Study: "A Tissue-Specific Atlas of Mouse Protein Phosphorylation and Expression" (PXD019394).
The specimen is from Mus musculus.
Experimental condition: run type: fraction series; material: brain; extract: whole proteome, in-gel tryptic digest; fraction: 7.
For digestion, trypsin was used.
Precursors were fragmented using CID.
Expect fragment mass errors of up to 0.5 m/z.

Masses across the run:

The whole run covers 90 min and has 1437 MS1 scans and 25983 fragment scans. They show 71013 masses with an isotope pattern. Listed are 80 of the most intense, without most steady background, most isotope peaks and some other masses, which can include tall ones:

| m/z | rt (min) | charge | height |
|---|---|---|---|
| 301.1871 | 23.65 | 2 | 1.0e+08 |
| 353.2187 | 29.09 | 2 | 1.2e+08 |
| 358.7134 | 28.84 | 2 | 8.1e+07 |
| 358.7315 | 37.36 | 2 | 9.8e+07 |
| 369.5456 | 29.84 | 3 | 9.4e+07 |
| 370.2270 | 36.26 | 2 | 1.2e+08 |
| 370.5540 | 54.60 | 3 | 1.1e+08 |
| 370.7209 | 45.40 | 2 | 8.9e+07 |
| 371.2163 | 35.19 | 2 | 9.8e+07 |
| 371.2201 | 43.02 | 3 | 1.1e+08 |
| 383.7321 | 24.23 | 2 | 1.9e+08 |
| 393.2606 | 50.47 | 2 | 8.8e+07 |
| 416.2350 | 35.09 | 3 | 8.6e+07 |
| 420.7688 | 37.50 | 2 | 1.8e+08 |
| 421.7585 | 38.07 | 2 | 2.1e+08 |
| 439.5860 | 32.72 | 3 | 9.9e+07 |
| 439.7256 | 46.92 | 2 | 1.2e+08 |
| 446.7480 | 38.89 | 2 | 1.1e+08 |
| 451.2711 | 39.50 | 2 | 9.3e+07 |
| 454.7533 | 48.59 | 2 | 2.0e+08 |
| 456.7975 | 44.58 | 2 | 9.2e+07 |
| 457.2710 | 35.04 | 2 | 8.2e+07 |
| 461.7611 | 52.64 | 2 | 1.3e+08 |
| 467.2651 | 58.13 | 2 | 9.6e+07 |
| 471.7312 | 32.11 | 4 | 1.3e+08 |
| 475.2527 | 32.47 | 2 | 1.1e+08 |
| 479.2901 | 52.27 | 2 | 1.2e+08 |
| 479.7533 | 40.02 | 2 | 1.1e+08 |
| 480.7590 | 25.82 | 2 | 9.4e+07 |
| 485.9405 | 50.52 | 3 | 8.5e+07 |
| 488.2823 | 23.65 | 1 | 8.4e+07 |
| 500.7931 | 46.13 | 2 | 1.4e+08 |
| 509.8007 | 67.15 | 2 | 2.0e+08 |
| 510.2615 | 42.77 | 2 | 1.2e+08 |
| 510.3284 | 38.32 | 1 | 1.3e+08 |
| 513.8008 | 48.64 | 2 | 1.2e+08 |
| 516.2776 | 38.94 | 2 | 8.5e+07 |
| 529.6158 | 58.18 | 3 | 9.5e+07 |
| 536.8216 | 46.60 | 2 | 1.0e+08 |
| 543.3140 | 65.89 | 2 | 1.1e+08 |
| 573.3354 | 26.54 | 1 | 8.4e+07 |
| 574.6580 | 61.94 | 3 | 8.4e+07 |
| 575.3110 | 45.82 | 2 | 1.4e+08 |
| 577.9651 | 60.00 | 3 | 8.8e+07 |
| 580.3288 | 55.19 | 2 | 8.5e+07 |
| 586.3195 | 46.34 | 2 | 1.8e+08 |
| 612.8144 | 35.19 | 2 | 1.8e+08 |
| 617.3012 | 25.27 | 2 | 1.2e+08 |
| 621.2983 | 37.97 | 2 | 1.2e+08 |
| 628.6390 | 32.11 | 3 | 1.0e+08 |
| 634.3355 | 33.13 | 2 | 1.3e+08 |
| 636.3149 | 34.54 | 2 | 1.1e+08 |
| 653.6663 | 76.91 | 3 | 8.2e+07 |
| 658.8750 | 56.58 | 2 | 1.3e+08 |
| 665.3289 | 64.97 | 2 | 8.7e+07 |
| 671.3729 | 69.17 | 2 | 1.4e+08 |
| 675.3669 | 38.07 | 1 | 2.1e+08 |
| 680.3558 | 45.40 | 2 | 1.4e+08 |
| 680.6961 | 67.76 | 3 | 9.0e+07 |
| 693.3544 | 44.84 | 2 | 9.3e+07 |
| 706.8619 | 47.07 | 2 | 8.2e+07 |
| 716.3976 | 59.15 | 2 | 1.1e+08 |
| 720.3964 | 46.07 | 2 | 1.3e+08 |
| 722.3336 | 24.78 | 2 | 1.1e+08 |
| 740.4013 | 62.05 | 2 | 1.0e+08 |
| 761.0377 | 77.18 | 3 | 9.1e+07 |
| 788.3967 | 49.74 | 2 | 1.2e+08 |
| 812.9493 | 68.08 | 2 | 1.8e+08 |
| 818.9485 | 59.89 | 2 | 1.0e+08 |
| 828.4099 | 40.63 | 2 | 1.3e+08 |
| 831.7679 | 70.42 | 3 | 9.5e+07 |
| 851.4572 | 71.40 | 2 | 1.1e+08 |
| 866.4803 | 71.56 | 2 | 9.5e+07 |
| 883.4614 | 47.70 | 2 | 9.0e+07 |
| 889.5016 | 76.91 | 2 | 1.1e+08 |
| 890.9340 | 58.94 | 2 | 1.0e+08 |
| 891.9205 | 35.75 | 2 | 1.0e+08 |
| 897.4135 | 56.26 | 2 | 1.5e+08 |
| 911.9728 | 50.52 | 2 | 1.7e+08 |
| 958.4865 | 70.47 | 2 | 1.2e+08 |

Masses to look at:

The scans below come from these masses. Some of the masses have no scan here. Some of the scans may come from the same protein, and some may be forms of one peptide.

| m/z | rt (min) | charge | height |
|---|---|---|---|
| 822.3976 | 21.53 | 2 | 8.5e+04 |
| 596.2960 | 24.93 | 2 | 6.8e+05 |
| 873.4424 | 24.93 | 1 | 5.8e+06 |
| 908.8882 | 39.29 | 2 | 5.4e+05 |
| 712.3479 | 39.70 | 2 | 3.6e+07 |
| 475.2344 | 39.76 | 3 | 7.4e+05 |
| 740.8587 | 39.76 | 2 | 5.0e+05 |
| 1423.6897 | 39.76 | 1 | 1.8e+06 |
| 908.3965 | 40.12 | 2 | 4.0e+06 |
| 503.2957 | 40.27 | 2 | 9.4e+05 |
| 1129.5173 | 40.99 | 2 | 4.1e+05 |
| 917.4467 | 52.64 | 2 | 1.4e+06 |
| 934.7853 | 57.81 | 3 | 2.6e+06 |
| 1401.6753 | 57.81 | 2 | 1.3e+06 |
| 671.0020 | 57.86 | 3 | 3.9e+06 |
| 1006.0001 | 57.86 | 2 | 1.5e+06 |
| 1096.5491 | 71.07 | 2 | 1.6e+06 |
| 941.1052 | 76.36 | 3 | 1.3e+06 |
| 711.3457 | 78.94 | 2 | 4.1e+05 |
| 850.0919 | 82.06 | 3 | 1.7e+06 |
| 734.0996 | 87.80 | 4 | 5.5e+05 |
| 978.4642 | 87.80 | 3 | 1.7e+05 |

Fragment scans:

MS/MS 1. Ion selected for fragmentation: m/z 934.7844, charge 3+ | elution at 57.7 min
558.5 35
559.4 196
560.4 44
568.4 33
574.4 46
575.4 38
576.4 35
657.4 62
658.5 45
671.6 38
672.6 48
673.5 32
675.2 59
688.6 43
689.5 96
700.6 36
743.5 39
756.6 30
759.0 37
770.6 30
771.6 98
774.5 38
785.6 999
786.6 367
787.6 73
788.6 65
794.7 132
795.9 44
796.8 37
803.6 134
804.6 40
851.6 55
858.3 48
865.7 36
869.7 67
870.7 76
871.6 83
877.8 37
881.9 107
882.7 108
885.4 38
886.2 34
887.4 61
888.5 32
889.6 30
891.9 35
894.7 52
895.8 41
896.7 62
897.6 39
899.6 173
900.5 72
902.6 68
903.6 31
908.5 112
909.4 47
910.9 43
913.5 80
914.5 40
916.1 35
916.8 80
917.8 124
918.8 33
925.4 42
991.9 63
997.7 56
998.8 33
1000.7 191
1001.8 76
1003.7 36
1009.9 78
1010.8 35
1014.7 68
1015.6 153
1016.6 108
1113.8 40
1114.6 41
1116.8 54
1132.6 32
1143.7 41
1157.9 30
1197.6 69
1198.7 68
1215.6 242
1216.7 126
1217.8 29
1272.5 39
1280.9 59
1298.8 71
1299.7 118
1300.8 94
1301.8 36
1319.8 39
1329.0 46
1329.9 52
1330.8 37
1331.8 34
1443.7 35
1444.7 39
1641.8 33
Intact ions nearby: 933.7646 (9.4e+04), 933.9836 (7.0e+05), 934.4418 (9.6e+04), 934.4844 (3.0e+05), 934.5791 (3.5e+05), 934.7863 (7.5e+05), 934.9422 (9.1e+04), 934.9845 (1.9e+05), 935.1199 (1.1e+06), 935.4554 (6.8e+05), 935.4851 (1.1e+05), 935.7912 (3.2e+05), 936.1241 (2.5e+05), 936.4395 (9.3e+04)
What each peak is: 559.4 = y5; 560.4 = y5 isotope; 774.5 = b7; 785.6 = y7; 786.6 = y7 isotope; 794.7 = y14(2+); 887.4 = b8; 888.5 = b8 isotope; 913.5 = y8; 914.5 = y8 isotope; 1000.7 = b18-H2O(2+); 1014.7 = y9; 1015.6 = b9; 1016.6 = b9 isotope; 1116.8 = b10; 1143.7 = y10; 1215.6 = b11; 1216.7 = b11 isotope; 1443.7 = b13; 1444.7 = b13 isotope
Matches: {"LEEVESSLQTVDLSEETQPEPTDVK": 0.99}
Source protein: Breast carcinoma-amplified sequence 1 homolog (Bcas1, Q80YN3)

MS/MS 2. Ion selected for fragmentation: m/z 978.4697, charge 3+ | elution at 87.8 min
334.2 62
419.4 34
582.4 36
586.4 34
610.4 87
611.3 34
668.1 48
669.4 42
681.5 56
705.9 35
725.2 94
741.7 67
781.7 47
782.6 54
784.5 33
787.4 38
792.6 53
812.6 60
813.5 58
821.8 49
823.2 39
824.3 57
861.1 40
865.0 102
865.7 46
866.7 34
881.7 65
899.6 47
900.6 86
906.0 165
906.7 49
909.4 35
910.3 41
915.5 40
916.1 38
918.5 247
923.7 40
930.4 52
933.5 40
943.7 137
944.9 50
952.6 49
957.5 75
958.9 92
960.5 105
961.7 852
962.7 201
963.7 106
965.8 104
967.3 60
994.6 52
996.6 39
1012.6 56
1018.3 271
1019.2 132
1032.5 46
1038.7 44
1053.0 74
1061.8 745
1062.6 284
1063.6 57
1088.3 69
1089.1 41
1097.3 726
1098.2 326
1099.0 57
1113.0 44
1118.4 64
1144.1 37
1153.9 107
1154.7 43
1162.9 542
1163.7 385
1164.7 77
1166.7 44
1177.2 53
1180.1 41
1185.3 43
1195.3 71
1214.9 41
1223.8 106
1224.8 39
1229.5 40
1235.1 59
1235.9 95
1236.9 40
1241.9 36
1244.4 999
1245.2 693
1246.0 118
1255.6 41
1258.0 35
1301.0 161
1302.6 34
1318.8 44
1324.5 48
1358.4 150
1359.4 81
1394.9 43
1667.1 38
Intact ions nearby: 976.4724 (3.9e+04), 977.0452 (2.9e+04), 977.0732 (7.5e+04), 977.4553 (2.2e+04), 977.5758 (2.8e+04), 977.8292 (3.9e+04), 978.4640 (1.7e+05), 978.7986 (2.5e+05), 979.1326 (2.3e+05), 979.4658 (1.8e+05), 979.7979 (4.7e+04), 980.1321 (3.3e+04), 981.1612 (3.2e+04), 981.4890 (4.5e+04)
What each peak is: 334.2 = b3; 582.4 = y4; 610.4 = b5; 611.3 = b5 isotope; 725.2 = y11(2+); 899.6 = b8; 906.0 = y22(3+); 957.5 = y7; 961.7 = y15(2+); 1012.6 = b9; 1018.3 = y16(2+); 1061.8 = y17(2+); 1097.3 = y18(2+); 1162.9 = y19(2+); 1244.4 = y20(2+); 1301.0 = y21(2+); 1358.4 = y22(2+)
Matches: {"FADIYMASLSC(+57.02)LLNYDVHHTFYPR": 0.90}
Source protein: 5'-nucleotidase domain-containing protein 3 (Nt5dc3, Q3UHB1)

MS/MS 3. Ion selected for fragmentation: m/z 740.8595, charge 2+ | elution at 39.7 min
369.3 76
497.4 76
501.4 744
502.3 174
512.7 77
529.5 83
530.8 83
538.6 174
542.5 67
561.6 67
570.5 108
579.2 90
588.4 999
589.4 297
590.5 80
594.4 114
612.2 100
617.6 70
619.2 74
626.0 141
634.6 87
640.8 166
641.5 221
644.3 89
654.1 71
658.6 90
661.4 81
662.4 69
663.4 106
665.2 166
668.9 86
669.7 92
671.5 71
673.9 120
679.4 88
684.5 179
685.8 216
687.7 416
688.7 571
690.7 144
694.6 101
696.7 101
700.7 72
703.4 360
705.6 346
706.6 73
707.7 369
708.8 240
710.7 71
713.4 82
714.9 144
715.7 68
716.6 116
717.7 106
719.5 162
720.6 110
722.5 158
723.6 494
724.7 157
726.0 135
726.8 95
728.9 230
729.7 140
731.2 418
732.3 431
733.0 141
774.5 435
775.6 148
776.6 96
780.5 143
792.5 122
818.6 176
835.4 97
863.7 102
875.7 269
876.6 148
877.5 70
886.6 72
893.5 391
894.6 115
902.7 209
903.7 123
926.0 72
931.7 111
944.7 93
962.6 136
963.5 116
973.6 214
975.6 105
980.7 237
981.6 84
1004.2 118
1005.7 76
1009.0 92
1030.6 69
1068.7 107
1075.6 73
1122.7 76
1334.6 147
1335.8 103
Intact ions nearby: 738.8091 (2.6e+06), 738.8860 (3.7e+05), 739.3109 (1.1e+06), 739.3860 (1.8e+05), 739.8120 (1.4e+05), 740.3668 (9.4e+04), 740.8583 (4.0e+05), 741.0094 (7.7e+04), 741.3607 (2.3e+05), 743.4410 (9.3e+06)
What each peak is: 501.4 = y4; 502.3 = y4 isotope; 579.2 = b5; 588.4 = y5; 589.4 = y5 isotope; 684.5 = y12(2+); 687.7 = y6; 732.3 = parent-H2O(2+); 774.5 = y7; 775.6 = y7 isotope; 893.5 = b8; 894.6 = b8 isotope; 962.6 = b9-H2O; 973.6 = y9; 980.7 = b9; 981.6 = b9 isotope
Matches: {"LSC(+57.02)FAQSVSPAE(+57.02)K": 0.70}
Source protein: Fascin (Fscn1, Q61553), if the peptide is right

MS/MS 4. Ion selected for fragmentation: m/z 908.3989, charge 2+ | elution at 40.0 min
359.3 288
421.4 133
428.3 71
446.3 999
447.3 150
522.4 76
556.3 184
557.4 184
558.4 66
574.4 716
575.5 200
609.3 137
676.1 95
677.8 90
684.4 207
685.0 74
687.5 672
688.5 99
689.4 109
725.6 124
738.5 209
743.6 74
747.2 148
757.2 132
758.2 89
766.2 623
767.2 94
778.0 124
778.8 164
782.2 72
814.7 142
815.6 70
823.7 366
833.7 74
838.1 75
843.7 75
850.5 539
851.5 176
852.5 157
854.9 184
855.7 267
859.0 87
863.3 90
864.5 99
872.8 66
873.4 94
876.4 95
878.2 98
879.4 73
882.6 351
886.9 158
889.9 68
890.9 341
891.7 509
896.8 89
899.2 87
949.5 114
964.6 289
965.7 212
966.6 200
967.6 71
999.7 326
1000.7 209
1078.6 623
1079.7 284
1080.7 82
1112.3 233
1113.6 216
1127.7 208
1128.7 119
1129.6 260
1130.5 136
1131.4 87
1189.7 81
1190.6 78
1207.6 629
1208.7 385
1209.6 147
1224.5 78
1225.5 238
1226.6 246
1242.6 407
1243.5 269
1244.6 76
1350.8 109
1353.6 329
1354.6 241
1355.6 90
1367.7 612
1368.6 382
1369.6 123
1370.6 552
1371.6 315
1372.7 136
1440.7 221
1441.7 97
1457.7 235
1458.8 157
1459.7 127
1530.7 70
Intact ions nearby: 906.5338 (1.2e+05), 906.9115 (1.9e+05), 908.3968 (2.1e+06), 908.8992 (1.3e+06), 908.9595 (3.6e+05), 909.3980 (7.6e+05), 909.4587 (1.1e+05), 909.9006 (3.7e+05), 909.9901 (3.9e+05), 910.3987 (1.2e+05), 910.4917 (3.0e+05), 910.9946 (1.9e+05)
What each peak is: 359.3 = y3; 421.4 = a4; 428.3 = y4-H2O; 446.3 = y4; 447.3 = y4 isotope; 556.3 = y5-H2O; 574.4 = y5; 575.5 = y5 isotope; 609.3 = b5; 684.4 = y11(2+); 687.5 = y6; 688.5 = y6 isotope; 738.5 = b6; 766.2 = y12(2+); 823.7 = y13(2+); 850.5 = y7; 851.5 = y7 isotope; 859.0 = y14(2+); 949.5 = b8-NH3; 964.6 = y8; 965.7 = y8 isotope; 1078.6 = y9; 1079.7 = y9 isotope; 1129.6 = b9; 1130.5 = b9 isotope; 1207.6 = y10; 1208.7 = y10 isotope; 1224.5 = b10-H2O; 1225.5 = b10-NH3; 1242.6 = b10; 1243.5 = b10 isotope; 1353.6 = b11-NH3; 1354.6 = b11-NH3 isotope; 1367.7 = y11; 1368.6 = y11 isotope; 1370.6 = b11; 1371.6 = b11 isotope; 1440.7 = b12-NH3; 1441.7 = b12-NH3 isotope; 1457.7 = b12; 1458.8 = b12 isotope; 1530.7 = y12
Matches: {"VADYC(+57.02)ENNYIQSPDK": 0.99}
Source protein: Abl interactor 2 (Abi2, P62484)

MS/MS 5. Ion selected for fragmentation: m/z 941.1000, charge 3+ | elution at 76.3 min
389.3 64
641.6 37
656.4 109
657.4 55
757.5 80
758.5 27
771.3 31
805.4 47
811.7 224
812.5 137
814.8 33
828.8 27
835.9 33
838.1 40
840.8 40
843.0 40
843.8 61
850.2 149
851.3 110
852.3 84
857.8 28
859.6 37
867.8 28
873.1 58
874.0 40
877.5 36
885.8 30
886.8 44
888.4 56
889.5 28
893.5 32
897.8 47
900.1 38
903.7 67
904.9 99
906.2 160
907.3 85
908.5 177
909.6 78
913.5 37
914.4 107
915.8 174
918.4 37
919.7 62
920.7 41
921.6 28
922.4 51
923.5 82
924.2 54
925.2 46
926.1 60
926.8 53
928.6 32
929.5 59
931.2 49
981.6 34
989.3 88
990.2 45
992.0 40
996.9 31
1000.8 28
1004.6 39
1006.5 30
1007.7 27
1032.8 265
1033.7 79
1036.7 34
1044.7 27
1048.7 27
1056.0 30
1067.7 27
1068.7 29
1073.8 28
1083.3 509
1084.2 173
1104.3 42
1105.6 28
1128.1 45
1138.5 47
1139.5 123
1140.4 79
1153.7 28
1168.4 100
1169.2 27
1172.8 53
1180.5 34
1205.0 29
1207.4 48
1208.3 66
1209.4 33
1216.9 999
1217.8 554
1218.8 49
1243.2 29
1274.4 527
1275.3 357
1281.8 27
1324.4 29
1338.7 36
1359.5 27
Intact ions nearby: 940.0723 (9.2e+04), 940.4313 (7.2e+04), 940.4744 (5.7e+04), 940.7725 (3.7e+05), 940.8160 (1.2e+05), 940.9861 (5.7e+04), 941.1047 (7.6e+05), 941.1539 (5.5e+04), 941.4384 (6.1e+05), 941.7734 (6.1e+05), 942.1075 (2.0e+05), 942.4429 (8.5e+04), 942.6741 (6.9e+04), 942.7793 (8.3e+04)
What each peak is: 389.3 = b3; 656.4 = b6; 657.4 = b6 isotope; 757.5 = b7; 758.5 = b7 isotope; 850.2 = y23(3+); 908.5 = b17(2+); 915.8 = y16(2+); 989.3 = y17(2+) or y8-NH3; 1006.5 = y8; 1032.8 = y18(2+); 1083.3 = y19(2+); 1168.4 = y21(2+); 1216.9 = y22(2+); 1274.4 = y23(2+)
Matches: {"IC(+57.02)DPGLTSFEPEALGN(+0.98)LVEGM(+15.99)DFHR": 0.75}
Source protein: Calcium/calmodulin-dependent protein kinase type II subunit beta (Camk2b, P28652), if the peptide is right

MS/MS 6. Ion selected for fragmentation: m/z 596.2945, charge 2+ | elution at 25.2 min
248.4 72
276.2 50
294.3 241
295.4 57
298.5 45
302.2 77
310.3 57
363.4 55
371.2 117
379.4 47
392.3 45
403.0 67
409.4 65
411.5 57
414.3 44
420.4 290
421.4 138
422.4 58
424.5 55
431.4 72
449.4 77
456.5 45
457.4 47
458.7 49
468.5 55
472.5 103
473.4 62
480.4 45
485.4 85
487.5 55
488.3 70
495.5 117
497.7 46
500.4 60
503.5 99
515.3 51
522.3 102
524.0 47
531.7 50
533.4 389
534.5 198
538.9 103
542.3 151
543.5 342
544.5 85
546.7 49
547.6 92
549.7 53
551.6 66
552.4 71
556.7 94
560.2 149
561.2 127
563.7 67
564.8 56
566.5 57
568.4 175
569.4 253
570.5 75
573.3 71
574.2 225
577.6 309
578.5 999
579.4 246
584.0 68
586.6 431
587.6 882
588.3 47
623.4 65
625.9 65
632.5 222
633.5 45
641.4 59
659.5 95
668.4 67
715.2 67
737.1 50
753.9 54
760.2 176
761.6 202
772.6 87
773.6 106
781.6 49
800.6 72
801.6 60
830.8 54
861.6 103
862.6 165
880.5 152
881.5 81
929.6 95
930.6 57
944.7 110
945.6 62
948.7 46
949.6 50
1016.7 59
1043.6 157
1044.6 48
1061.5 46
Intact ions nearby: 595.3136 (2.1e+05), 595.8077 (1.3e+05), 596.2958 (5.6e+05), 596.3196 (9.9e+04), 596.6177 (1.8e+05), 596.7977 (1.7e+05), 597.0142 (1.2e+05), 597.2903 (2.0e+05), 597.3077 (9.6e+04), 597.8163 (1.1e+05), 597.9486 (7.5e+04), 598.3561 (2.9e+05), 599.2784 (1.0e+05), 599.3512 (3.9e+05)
What each peak is: 414.3 = b5-H2O; 420.4 = y3; 503.5 = y9(2+); 515.3 = y4-H2O; 533.4 = y4; 542.3 = b6-H2O; 560.2 = b6; 587.6 = parent-H2O(2+); 632.5 = y5; 633.5 = y5 isotope; 659.5 = b7; 772.6 = b8; 861.6 = y7; 944.7 = b9; 945.6 = b9 isotope; 948.7 = y8
Matches: {"ADGSTQVID(+57.02)TK": 0.90}
Source protein: Dihydrolipoyl dehydrogenase, mitochondrial (Dld, O08749)

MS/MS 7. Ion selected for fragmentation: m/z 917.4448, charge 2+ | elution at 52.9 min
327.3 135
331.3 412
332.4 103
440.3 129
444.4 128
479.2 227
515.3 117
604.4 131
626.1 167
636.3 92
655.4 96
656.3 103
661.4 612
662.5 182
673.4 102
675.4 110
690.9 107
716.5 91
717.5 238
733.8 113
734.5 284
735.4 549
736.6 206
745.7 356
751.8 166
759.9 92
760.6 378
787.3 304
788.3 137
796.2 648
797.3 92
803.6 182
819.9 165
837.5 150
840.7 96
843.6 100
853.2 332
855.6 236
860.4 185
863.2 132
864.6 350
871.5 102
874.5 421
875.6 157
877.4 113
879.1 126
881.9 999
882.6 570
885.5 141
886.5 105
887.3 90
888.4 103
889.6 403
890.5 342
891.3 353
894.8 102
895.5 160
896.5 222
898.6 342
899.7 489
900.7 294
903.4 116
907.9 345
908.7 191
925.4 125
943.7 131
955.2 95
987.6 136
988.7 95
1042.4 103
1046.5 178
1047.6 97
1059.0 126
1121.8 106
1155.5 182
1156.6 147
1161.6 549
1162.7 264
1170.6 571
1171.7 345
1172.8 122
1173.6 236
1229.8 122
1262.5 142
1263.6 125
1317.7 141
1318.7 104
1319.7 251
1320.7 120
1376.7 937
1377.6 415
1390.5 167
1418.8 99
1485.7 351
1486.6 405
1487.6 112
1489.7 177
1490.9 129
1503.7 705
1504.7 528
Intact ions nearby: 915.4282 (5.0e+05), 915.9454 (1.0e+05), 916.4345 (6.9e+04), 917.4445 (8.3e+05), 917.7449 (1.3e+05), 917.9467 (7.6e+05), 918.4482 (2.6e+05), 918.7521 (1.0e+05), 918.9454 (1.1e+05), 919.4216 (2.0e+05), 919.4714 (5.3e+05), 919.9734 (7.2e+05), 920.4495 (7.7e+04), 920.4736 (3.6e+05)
What each peak is: 331.3 = y3; 440.3 = b4-H2O; 444.4 = y4; 515.3 = b5; 604.4 = y5; 655.4 = b7-H2O; 656.3 = b7-NH3; 661.4 = y6; 662.5 = y6 isotope; 673.4 = b7; 745.7 = y14(2+); 760.6 = y7; 796.2 = y15(2+); 874.5 = y8; 875.6 = y8 isotope; 987.6 = y9; 988.7 = y9 isotope; 1155.5 = b11-H2O; 1161.6 = y10; 1162.7 = y10 isotope; 1173.6 = b11; 1319.7 = y12; 1320.7 = y12 isotope; 1376.7 = y13; 1377.6 = y13 isotope; 1489.7 = y14; 1490.9 = y14 isotope; 1503.7 = b14; 1504.7 = b14 isotope
Matches: {"NETLGGTC(+71.04)LNVGC(+57.02)IPSK": 0.75}
Source protein: Dihydrolipoyl dehydrogenase, mitochondrial (Dld, O08749), if the peptide is right

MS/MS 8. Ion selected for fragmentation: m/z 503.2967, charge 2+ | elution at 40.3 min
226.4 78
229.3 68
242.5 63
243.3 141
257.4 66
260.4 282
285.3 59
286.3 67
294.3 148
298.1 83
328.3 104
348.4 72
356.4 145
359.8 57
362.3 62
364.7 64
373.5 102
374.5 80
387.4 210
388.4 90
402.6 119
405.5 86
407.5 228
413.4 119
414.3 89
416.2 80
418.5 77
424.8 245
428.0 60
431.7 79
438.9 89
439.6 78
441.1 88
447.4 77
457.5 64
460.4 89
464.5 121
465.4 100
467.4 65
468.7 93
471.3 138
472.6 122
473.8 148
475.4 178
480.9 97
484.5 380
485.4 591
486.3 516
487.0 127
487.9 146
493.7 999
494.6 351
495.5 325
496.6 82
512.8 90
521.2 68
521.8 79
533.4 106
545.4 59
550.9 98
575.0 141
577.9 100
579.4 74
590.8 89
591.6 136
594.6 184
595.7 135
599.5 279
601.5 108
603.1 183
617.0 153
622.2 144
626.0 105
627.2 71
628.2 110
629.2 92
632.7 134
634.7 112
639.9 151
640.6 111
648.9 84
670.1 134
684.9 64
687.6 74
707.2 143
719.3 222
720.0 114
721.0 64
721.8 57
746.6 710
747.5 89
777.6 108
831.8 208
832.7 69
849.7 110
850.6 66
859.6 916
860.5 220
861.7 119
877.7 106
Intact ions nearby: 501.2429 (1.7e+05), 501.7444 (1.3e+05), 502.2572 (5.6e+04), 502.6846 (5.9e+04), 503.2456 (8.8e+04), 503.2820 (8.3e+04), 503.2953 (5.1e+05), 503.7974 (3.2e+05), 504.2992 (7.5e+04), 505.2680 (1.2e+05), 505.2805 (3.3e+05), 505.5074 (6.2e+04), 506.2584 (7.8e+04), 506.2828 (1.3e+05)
What each peak is: 243.3 = y2-NH3 or b4(2+); 257.4 = a2; 260.4 = y2; 285.3 = b2; 407.5 = y3; 447.4 = y4-NH3; 457.5 = a4; 464.5 = y4; 467.4 = b4-H2O; 485.4 = b4; 599.5 = b6; 634.7 = y6; 746.6 = b7; 747.5 = b7 isotope; 849.7 = y8; 850.6 = y8 isotope; 859.6 = b8; 860.5 = b8 isotope
Matches: {"RQSLGGFLK": 0.99}
Source protein: Breast carcinoma-amplified sequence 1 homolog (Bcas1, Q80YN3)

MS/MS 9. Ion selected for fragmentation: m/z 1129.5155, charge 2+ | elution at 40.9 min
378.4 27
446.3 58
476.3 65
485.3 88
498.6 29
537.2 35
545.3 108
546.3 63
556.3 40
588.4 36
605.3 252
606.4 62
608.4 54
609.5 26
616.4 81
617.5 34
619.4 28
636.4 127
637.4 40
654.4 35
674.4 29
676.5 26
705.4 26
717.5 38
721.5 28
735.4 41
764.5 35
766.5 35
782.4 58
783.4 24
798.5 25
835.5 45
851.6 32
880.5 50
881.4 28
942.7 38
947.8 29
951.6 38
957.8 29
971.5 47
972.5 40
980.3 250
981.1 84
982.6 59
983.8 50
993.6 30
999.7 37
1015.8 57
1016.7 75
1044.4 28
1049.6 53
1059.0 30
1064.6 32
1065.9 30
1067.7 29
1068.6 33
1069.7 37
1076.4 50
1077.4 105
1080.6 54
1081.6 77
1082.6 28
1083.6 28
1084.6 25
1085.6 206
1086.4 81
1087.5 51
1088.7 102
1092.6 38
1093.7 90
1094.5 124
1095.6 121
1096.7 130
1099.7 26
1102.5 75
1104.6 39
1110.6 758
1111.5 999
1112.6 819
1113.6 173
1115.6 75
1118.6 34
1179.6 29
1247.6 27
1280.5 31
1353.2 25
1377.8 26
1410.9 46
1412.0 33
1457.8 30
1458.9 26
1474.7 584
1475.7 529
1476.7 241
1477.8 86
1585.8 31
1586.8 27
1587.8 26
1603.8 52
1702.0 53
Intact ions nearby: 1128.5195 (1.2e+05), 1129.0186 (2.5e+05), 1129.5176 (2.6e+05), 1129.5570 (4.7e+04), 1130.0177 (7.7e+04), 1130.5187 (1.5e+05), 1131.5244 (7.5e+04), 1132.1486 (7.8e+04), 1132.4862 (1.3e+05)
What each peak is: 537.2 = b5-H2O; 636.4 = b6-H2O; 637.4 = b6-H2O isotope; 654.4 = b6; 764.5 = b7-H2O; 766.5 = y7; 782.4 = b7; 783.4 = b7 isotope; 880.5 = y8; 881.4 = y8 isotope; 980.3 = y18(2+); 1077.4 = b10; 1179.6 = y11; 1280.5 = y12; 1377.8 = y13; 1474.7 = y14; 1475.7 = y14 isotope; 1585.8 = y15-NH3; 1586.8 = y15-NH3 isotope; 1702.0 = y16
Matches: {"EPAPC(+57.02)VQPPTVEANAM(+15.99)QTGDK picked at isotope +2": 0.65, "EPAPC(+57.02)VQPPTVEAN(+0.98)AM(+15.99)QTGDK picked at isotope +1": 0.15, "EPAPC(+57.02)VQ(+0.98)PPTVEANAM(+15.99)QTGDK picked at isotope +1": 0.10}
A deamidated peptide is hard to tell from a heavier isotope of the unmodified one.
Source protein: Breast carcinoma-amplified sequence 1 homolog (Bcas1, Q80YN3)

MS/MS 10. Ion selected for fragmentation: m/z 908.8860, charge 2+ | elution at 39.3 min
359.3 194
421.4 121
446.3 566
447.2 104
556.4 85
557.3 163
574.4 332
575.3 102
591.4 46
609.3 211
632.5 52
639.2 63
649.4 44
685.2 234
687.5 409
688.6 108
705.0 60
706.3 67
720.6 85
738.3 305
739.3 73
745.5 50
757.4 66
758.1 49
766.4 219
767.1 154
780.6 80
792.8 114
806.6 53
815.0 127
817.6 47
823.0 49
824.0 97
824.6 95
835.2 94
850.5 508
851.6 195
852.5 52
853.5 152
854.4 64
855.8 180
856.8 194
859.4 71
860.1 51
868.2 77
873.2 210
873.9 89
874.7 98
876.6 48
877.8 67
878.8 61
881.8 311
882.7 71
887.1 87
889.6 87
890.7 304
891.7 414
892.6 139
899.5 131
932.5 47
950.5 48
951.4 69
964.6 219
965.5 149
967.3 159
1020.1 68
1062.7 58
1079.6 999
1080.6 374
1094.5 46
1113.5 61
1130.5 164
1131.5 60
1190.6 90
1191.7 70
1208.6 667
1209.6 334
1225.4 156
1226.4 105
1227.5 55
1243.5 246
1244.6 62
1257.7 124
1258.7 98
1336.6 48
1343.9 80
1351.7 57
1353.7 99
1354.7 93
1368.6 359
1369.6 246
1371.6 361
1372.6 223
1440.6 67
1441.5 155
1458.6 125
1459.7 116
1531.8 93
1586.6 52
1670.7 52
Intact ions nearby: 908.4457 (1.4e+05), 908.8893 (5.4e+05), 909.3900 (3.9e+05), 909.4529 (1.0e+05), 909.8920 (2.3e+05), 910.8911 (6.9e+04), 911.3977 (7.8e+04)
Against scan 4, the neutral mass is about 0.97 Da heavier. Shared peaks include scan 4's y3, y4, y5, y6, y7, y12(2+), y13(2+) and y14(2+).
What each peak is: 359.3 = y3; 446.3 = y4; 447.2 = y4 isotope; 556.4 = y5-H2O; 557.3 = y5-NH3; 574.4 = y5; 575.3 = y5 isotope; 591.4 = b5-H2O; 609.3 = b5; 687.5 = y6; 688.6 = y6 isotope; 738.3 = b6; 739.3 = b6 isotope; 766.4 = y12(2+); 815.0 = y13-H2O(2+); 824.0 = y13(2+); 850.5 = y7; 851.6 = y7 isotope; 859.4 = y14(2+); 950.5 = b8-NH3; 967.3 = b8; 1079.6 = y9; 1080.6 = y9 isotope; 1113.5 = b9-NH3; 1130.5 = b9; 1131.5 = b9 isotope; 1190.6 = y10-H2O; 1208.6 = y10; 1209.6 = y10 isotope; 1243.5 = b10; 1244.6 = b10 isotope; 1351.7 = y11-NH3; 1353.7 = b11-H2O; 1354.7 = b11-H2O isotope; 1368.6 = y11; 1369.6 = y11 isotope; 1371.6 = b11; 1372.6 = b11 isotope; 1440.6 = b12-H2O; 1441.5 = b12-NH3; 1458.6 = b12; 1459.7 = b12 isotope; 1531.8 = y12; 1670.7 = b14
Matches: {"VADYC(+57.02)ENN(+0.98)YIQSPDK": 0.70, "VADYC(+57.02)EN(+0.98)NYIQSPDK": 0.30}
Same sequence; the site is what is uncertain.
Source protein: Abl interactor 2 (Abi2, P62484)

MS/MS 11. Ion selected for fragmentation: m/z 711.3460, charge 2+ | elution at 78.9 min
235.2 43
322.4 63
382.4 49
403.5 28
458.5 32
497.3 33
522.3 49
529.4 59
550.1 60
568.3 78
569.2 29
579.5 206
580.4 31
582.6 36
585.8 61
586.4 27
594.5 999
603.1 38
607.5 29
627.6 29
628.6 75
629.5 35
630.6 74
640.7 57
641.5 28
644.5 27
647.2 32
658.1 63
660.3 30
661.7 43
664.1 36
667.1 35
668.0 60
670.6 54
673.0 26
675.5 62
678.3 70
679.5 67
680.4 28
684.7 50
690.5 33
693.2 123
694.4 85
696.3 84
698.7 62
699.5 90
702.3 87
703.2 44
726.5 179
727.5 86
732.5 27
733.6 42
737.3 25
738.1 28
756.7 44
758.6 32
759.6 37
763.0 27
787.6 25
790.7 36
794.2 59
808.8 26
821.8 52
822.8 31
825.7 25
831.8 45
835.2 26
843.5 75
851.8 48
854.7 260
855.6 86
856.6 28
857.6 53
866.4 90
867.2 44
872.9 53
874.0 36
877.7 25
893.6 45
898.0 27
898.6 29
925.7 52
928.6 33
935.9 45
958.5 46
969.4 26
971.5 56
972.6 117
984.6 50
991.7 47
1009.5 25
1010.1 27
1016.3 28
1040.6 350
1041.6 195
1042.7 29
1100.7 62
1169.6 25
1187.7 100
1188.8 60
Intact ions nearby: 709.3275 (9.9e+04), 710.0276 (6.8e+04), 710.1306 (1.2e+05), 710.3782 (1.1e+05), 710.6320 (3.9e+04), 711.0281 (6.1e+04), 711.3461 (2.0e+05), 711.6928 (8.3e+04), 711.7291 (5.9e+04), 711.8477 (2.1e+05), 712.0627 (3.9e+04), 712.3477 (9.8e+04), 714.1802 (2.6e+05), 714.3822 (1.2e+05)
What each peak is: 235.2 = b2; 322.4 = y2; 497.3 = b4; 522.3 = y4; 568.3 = b5; 569.2 = b5 isotope; 579.5 = y5; 580.4 = y5 isotope; 594.5 = y10(2+); 696.3 = b6; 702.3 = parent-H2O(2+); 726.5 = y6; 727.5 = y6 isotope; 843.5 = b7; 854.7 = y7; 855.6 = y7 isotope; 925.7 = y8; 1040.6 = y9; 1041.6 = y9 isotope; 1100.7 = b10; 1169.6 = y10-H2O; 1187.7 = y10; 1188.8 = y10 isotope
Matches: {"SFFN(+0.98)AQFGSLFR": 0.99}
Source protein: 5'-nucleotidase domain-containing protein 3 (Nt5dc3, Q3UHB1)

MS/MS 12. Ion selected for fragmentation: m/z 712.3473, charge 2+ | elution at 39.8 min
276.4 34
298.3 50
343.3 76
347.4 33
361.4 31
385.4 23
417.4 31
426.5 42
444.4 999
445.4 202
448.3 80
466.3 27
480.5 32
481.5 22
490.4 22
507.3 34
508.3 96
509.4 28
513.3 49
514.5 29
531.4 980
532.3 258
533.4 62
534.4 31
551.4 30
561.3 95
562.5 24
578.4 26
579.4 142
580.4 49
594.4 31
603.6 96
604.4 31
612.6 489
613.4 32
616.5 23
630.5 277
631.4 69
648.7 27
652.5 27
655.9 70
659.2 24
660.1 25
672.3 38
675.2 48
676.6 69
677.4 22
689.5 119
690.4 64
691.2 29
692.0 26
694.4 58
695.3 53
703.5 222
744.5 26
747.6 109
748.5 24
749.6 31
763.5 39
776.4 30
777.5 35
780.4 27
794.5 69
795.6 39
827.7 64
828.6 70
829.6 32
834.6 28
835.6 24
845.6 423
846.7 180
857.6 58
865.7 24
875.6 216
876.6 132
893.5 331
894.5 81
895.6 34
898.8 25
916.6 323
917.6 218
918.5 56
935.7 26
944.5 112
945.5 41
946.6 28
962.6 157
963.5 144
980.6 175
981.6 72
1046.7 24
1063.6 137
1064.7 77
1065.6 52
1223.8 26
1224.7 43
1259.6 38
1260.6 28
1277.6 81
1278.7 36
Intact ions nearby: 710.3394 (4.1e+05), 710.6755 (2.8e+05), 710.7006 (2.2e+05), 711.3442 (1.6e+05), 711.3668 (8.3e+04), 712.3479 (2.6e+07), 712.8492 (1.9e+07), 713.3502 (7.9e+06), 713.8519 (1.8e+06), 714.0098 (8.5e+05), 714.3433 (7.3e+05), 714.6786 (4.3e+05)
What each peak is: 276.4 = y2; 343.3 = b3-H2O; 347.4 = y3; 361.4 = b3; 444.4 = y4; 445.4 = y4 isotope; 490.4 = b4-H2O; 508.3 = b4; 509.4 = b4 isotope; 513.3 = y5-H2O; 531.4 = y5; 532.3 = y5 isotope; 551.4 = a5; 561.3 = b5-H2O; 579.4 = b5; 580.4 = b5 isotope; 603.6 = y11-H2O(2+); 612.6 = y11(2+); 630.5 = y6; 631.4 = y6 isotope; 689.5 = b6-H2O; 703.5 = parent-H2O(2+); 776.4 = b7-H2O; 777.5 = b7-NH3; 794.5 = b7; 795.6 = b7 isotope; 845.6 = y8; 846.7 = y8 isotope; 875.6 = b8-H2O; 876.6 = b8-H2O isotope; 893.5 = b8; 894.5 = b8 isotope; 916.6 = y9; 917.6 = y9 isotope; 962.6 = b9-H2O; 980.6 = b9; 981.6 = b9 isotope; 1046.7 = y10-NH3; 1063.6 = y10; 1064.7 = y10 isotope; 1259.6 = b12-H2O; 1277.6 = b12; 1278.7 = b12 isotope
Matches: {"LSC(+57.02)FAQSVSPAEK": 0.99}
Source protein: Fascin (Fscn1, Q61553)

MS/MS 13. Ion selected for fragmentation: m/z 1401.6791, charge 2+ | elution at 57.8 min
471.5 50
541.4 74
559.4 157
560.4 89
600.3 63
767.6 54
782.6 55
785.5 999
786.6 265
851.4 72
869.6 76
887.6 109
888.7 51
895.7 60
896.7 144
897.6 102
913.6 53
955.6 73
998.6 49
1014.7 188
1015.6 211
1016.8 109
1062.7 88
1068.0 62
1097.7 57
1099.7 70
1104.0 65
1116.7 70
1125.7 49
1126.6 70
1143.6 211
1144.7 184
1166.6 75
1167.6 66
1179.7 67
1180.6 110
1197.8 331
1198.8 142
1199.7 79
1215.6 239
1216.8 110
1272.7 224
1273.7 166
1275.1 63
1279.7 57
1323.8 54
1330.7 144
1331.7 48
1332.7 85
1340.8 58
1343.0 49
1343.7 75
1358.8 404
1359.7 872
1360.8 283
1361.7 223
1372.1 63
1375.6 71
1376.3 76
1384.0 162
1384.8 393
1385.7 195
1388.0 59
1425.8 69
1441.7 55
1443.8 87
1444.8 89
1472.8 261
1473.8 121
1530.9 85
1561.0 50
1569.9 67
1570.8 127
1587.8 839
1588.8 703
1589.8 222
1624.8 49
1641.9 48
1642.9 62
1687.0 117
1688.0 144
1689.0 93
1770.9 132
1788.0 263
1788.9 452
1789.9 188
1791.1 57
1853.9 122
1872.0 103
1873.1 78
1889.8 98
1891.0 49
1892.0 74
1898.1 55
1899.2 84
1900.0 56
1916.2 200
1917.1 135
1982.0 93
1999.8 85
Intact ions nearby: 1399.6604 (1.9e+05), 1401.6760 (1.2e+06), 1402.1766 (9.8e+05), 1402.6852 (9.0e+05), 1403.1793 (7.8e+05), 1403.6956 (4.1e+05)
The same neutral mass as scan 1, in a different charge state and at about the same time. Shared peaks include that scan's b10, b11, b13, y5, y7, y8, y9 and y10.
What each peak is: 471.5 = b4; 541.4 = y5-H2O; 559.4 = y5; 600.3 = b5; 767.6 = y7-H2O; 785.5 = y7; 786.6 = y7 isotope; 869.6 = b8-H2O; 887.6 = b8; 888.7 = b8 isotope; 913.6 = y8; 998.6 = b9-NH3; 1014.7 = y9; 1015.6 = b9; 1016.8 = b9 isotope; 1099.7 = b10-NH3; 1116.7 = b10; 1125.7 = y10-H2O; 1126.6 = y10-NH3; 1143.6 = y10; 1144.7 = y10 isotope; 1166.6 = y21(2+); 1197.8 = b11-H2O; 1198.8 = b11-H2O isotope; 1215.6 = b11; 1216.8 = b11 isotope; 1272.7 = y11; 1273.7 = y11 isotope; 1330.7 = b12; 1331.7 = b12 isotope; 1359.7 = y12; 1360.8 = y12 isotope; 1425.8 = b13-H2O; 1443.8 = b13; 1444.8 = b13 isotope; 1472.8 = y13; 1473.8 = y13 isotope; 1530.9 = b14; 1569.9 = y14-H2O; 1570.8 = y14-NH3; 1587.8 = y14; 1588.8 = y14 isotope; 1641.9 = b15-H2O; 1642.9 = b15-NH3; 1687.0 = y15; 1688.0 = y15 isotope; 1770.9 = b16-H2O or y16-NH3; 1788.0 = y16; 1788.9 = b16; 1789.9 = b16 isotope; 1872.0 = b17-H2O; 1898.1 = y17-H2O
Matches: {"LEEVESSLQTVDLSEETQPEPTDVK": 0.99}
Source protein: Breast carcinoma-amplified sequence 1 homolog (Bcas1, Q80YN3)

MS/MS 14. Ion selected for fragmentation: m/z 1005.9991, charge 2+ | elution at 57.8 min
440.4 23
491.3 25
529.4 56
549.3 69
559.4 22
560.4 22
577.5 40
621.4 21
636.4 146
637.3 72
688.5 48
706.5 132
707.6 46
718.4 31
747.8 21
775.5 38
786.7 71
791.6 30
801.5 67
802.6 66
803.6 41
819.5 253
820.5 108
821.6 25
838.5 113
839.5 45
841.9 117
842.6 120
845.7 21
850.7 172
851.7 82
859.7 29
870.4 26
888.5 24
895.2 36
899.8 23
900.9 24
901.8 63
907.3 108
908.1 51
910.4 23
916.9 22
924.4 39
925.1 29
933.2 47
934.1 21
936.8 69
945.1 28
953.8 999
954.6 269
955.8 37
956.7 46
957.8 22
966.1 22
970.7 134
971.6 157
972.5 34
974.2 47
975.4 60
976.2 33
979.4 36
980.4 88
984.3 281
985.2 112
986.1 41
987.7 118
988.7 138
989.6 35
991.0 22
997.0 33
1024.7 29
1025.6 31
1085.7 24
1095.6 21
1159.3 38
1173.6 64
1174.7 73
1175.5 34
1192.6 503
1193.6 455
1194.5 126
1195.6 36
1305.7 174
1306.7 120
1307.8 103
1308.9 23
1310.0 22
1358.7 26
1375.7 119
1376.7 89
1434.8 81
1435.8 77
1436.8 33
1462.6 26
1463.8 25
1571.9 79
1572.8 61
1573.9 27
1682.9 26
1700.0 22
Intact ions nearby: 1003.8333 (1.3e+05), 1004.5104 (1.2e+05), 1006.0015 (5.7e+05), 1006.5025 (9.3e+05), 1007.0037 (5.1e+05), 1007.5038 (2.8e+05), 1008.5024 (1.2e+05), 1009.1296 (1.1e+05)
What each peak is: 440.4 = b4; 559.4 = b5-H2O; 560.4 = b5-NH3; 577.5 = b5; 636.4 = y6; 637.3 = y6 isotope; 706.5 = b6; 707.6 = b6 isotope; 801.5 = b7-H2O; 819.5 = b7; 820.5 = b7 isotope; 838.5 = y8; 839.5 = y8 isotope; 850.7 = y15(2+) or b16-H2O(2+); 888.5 = a8; 907.3 = y16(2+); 987.7 = b9; 1095.6 = y10; 1173.6 = b10; 1174.7 = y11-H2O; 1192.6 = y11; 1193.6 = y11 isotope; 1305.7 = y12; 1306.7 = y12 isotope; 1358.7 = b12-NH3; 1375.7 = b12; 1376.7 = b12 isotope; 1434.8 = y13; 1435.8 = y13 isotope; 1571.9 = y14; 1572.8 = y14 isotope; 1682.9 = y15-NH3
Matches: {"TPLQHELPAWSDSPSAFK": 0.99}
Source protein: 5'-nucleotidase domain-containing protein 3 (Nt5dc3, Q3UHB1)

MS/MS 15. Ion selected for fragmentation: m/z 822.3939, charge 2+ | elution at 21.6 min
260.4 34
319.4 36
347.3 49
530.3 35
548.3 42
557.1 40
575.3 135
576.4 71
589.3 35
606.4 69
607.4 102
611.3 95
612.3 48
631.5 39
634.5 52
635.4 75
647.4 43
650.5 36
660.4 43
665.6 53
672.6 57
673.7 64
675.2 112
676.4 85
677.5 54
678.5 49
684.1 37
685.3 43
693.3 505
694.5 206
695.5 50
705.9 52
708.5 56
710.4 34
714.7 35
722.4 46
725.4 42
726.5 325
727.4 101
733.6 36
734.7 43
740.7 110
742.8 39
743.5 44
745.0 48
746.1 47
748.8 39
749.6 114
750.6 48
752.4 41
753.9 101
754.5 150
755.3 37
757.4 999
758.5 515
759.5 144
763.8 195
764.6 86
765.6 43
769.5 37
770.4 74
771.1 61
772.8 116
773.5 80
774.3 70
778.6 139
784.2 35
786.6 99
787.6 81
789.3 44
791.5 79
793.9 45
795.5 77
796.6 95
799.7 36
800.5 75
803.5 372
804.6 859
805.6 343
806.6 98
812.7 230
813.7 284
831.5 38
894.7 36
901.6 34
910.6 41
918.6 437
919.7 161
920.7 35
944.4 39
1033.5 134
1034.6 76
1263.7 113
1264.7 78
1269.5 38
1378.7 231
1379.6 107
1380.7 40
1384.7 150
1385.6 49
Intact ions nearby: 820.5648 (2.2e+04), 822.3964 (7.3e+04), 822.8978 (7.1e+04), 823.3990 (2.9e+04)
What each peak is: 260.4 = y2; 611.3 = b5; 612.3 = b5 isotope; 708.5 = b6-H2O; 726.5 = b6; 727.4 = b6 isotope; 749.6 = b14(2+); 753.9 = y14(2+); 795.5 = b7-H2O; 813.7 = parent-H2O(2+); 831.5 = y8; 901.6 = y9-NH3; 910.6 = b8; 918.6 = y9; 919.7 = y9 isotope; 1033.5 = y10; 1034.6 = y10 isotope; 1263.7 = y12; 1264.7 = y12 isotope; 1378.7 = y13; 1379.6 = y13 isotope; 1384.7 = b13; 1385.6 = b13 isotope
Matches: {"HKDTEN(+0.98)SPTTSANLK": 0.70, "HKDTENSPTTSAN(+0.98)LK": 0.25}
Same sequence; the site is what is uncertain.
Source protein: Breast carcinoma-amplified sequence 1 homolog (Bcas1, Q80YN3)

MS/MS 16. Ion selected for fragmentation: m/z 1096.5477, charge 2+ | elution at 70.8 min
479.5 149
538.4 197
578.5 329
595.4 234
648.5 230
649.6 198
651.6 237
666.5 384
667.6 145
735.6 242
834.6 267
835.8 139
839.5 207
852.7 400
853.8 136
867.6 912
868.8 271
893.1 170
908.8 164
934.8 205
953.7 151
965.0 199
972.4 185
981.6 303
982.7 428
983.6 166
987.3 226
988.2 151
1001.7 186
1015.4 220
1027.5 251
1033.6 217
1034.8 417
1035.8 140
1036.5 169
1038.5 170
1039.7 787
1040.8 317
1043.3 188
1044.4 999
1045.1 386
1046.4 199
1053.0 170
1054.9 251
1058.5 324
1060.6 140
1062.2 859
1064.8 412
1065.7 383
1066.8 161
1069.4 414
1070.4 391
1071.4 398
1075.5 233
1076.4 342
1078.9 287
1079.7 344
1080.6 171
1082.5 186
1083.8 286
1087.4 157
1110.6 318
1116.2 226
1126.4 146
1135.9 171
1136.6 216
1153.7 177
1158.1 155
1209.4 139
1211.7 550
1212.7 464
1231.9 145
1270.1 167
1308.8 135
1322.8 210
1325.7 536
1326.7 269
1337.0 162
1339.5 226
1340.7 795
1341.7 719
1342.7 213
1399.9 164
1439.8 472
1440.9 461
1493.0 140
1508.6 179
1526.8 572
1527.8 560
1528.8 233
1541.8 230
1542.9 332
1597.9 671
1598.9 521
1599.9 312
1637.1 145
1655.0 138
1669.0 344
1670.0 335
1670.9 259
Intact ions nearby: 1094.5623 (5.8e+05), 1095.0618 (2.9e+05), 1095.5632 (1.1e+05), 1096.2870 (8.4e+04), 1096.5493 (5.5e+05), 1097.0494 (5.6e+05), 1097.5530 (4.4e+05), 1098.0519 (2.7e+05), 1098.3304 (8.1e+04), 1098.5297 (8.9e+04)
What each peak is: none made
Matches: no confident match

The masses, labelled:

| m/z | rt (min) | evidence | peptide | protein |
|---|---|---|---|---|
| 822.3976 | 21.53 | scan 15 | HKDTEN(+0.98)SPTTSANLK (site uncertain) | Bcas1 |
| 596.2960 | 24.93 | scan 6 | ADGSTQVID(+57.02)TK | Dld |
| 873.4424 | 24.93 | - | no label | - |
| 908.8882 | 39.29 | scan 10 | VADYC(+57.02)ENN(+0.98)YIQSPDK (site uncertain) | Abi2 |
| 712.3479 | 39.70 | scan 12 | LSC(+57.02)FAQSVSPAEK | Fscn1 |
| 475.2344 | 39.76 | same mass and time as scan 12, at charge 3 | LSC(+57.02)FAQSVSPAEK | Fscn1 |
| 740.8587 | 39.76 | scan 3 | LSC(+57.02)FAQSVSPAE(+57.02)K (uncertain) | Fscn1, if the peptide is right |
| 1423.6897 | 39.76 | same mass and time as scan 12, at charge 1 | LSC(+57.02)FAQSVSPAEK | Fscn1 |
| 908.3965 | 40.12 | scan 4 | VADYC(+57.02)ENNYIQSPDK | Abi2 |
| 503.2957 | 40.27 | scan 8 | RQSLGGFLK | Bcas1 |
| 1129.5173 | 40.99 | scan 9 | EPAPC(+57.02)VQPPTVEANAM(+15.99)QTGDK picked at isotope +2 (uncertain) | Bcas1 |
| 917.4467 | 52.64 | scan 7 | NETLGGTC(+71.04)LNVGC(+57.02)IPSK (uncertain) | Dld, if the peptide is right |
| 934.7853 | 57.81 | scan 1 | LEEVESSLQTVDLSEETQPEPTDVK | Bcas1 |
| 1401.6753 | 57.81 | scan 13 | LEEVESSLQTVDLSEETQPEPTDVK | Bcas1 |
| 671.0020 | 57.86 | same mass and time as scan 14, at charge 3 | TPLQHELPAWSDSPSAFK | Nt5dc3 |
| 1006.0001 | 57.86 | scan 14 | TPLQHELPAWSDSPSAFK | Nt5dc3 |
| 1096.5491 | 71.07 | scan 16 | no label | - |
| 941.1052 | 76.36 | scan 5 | IC(+57.02)DPGLTSFEPEALGN(+0.98)LVEGM(+15.99)DFHR (uncertain) | Camk2b, if the peptide is right |
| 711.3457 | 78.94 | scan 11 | SFFN(+0.98)AQFGSLFR | Nt5dc3 |
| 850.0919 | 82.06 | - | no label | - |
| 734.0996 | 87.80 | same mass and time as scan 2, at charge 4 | FADIYMASLSC(+57.02)LLNYDVHHTFYPR | Nt5dc3 |
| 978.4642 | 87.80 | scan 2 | FADIYMASLSC(+57.02)LLNYDVHHTFYPR | Nt5dc3 |

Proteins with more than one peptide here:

- Scans 1, 8, 9, 13 and 15: 4 peptides of Breast carcinoma-amplified sequence 1 homolog (Bcas1, Q80YN3). These scans cover residues 354-368, 450-474, 570-590 and 599-607 of its 633 residues.
- Scans 2, 11 and 14: 3 peptides of 5'-nucleotidase domain-containing protein 3 (Nt5dc3, Q3UHB1). These scans cover residues 468-479, 494-517 and 519-536 of its 546 residues.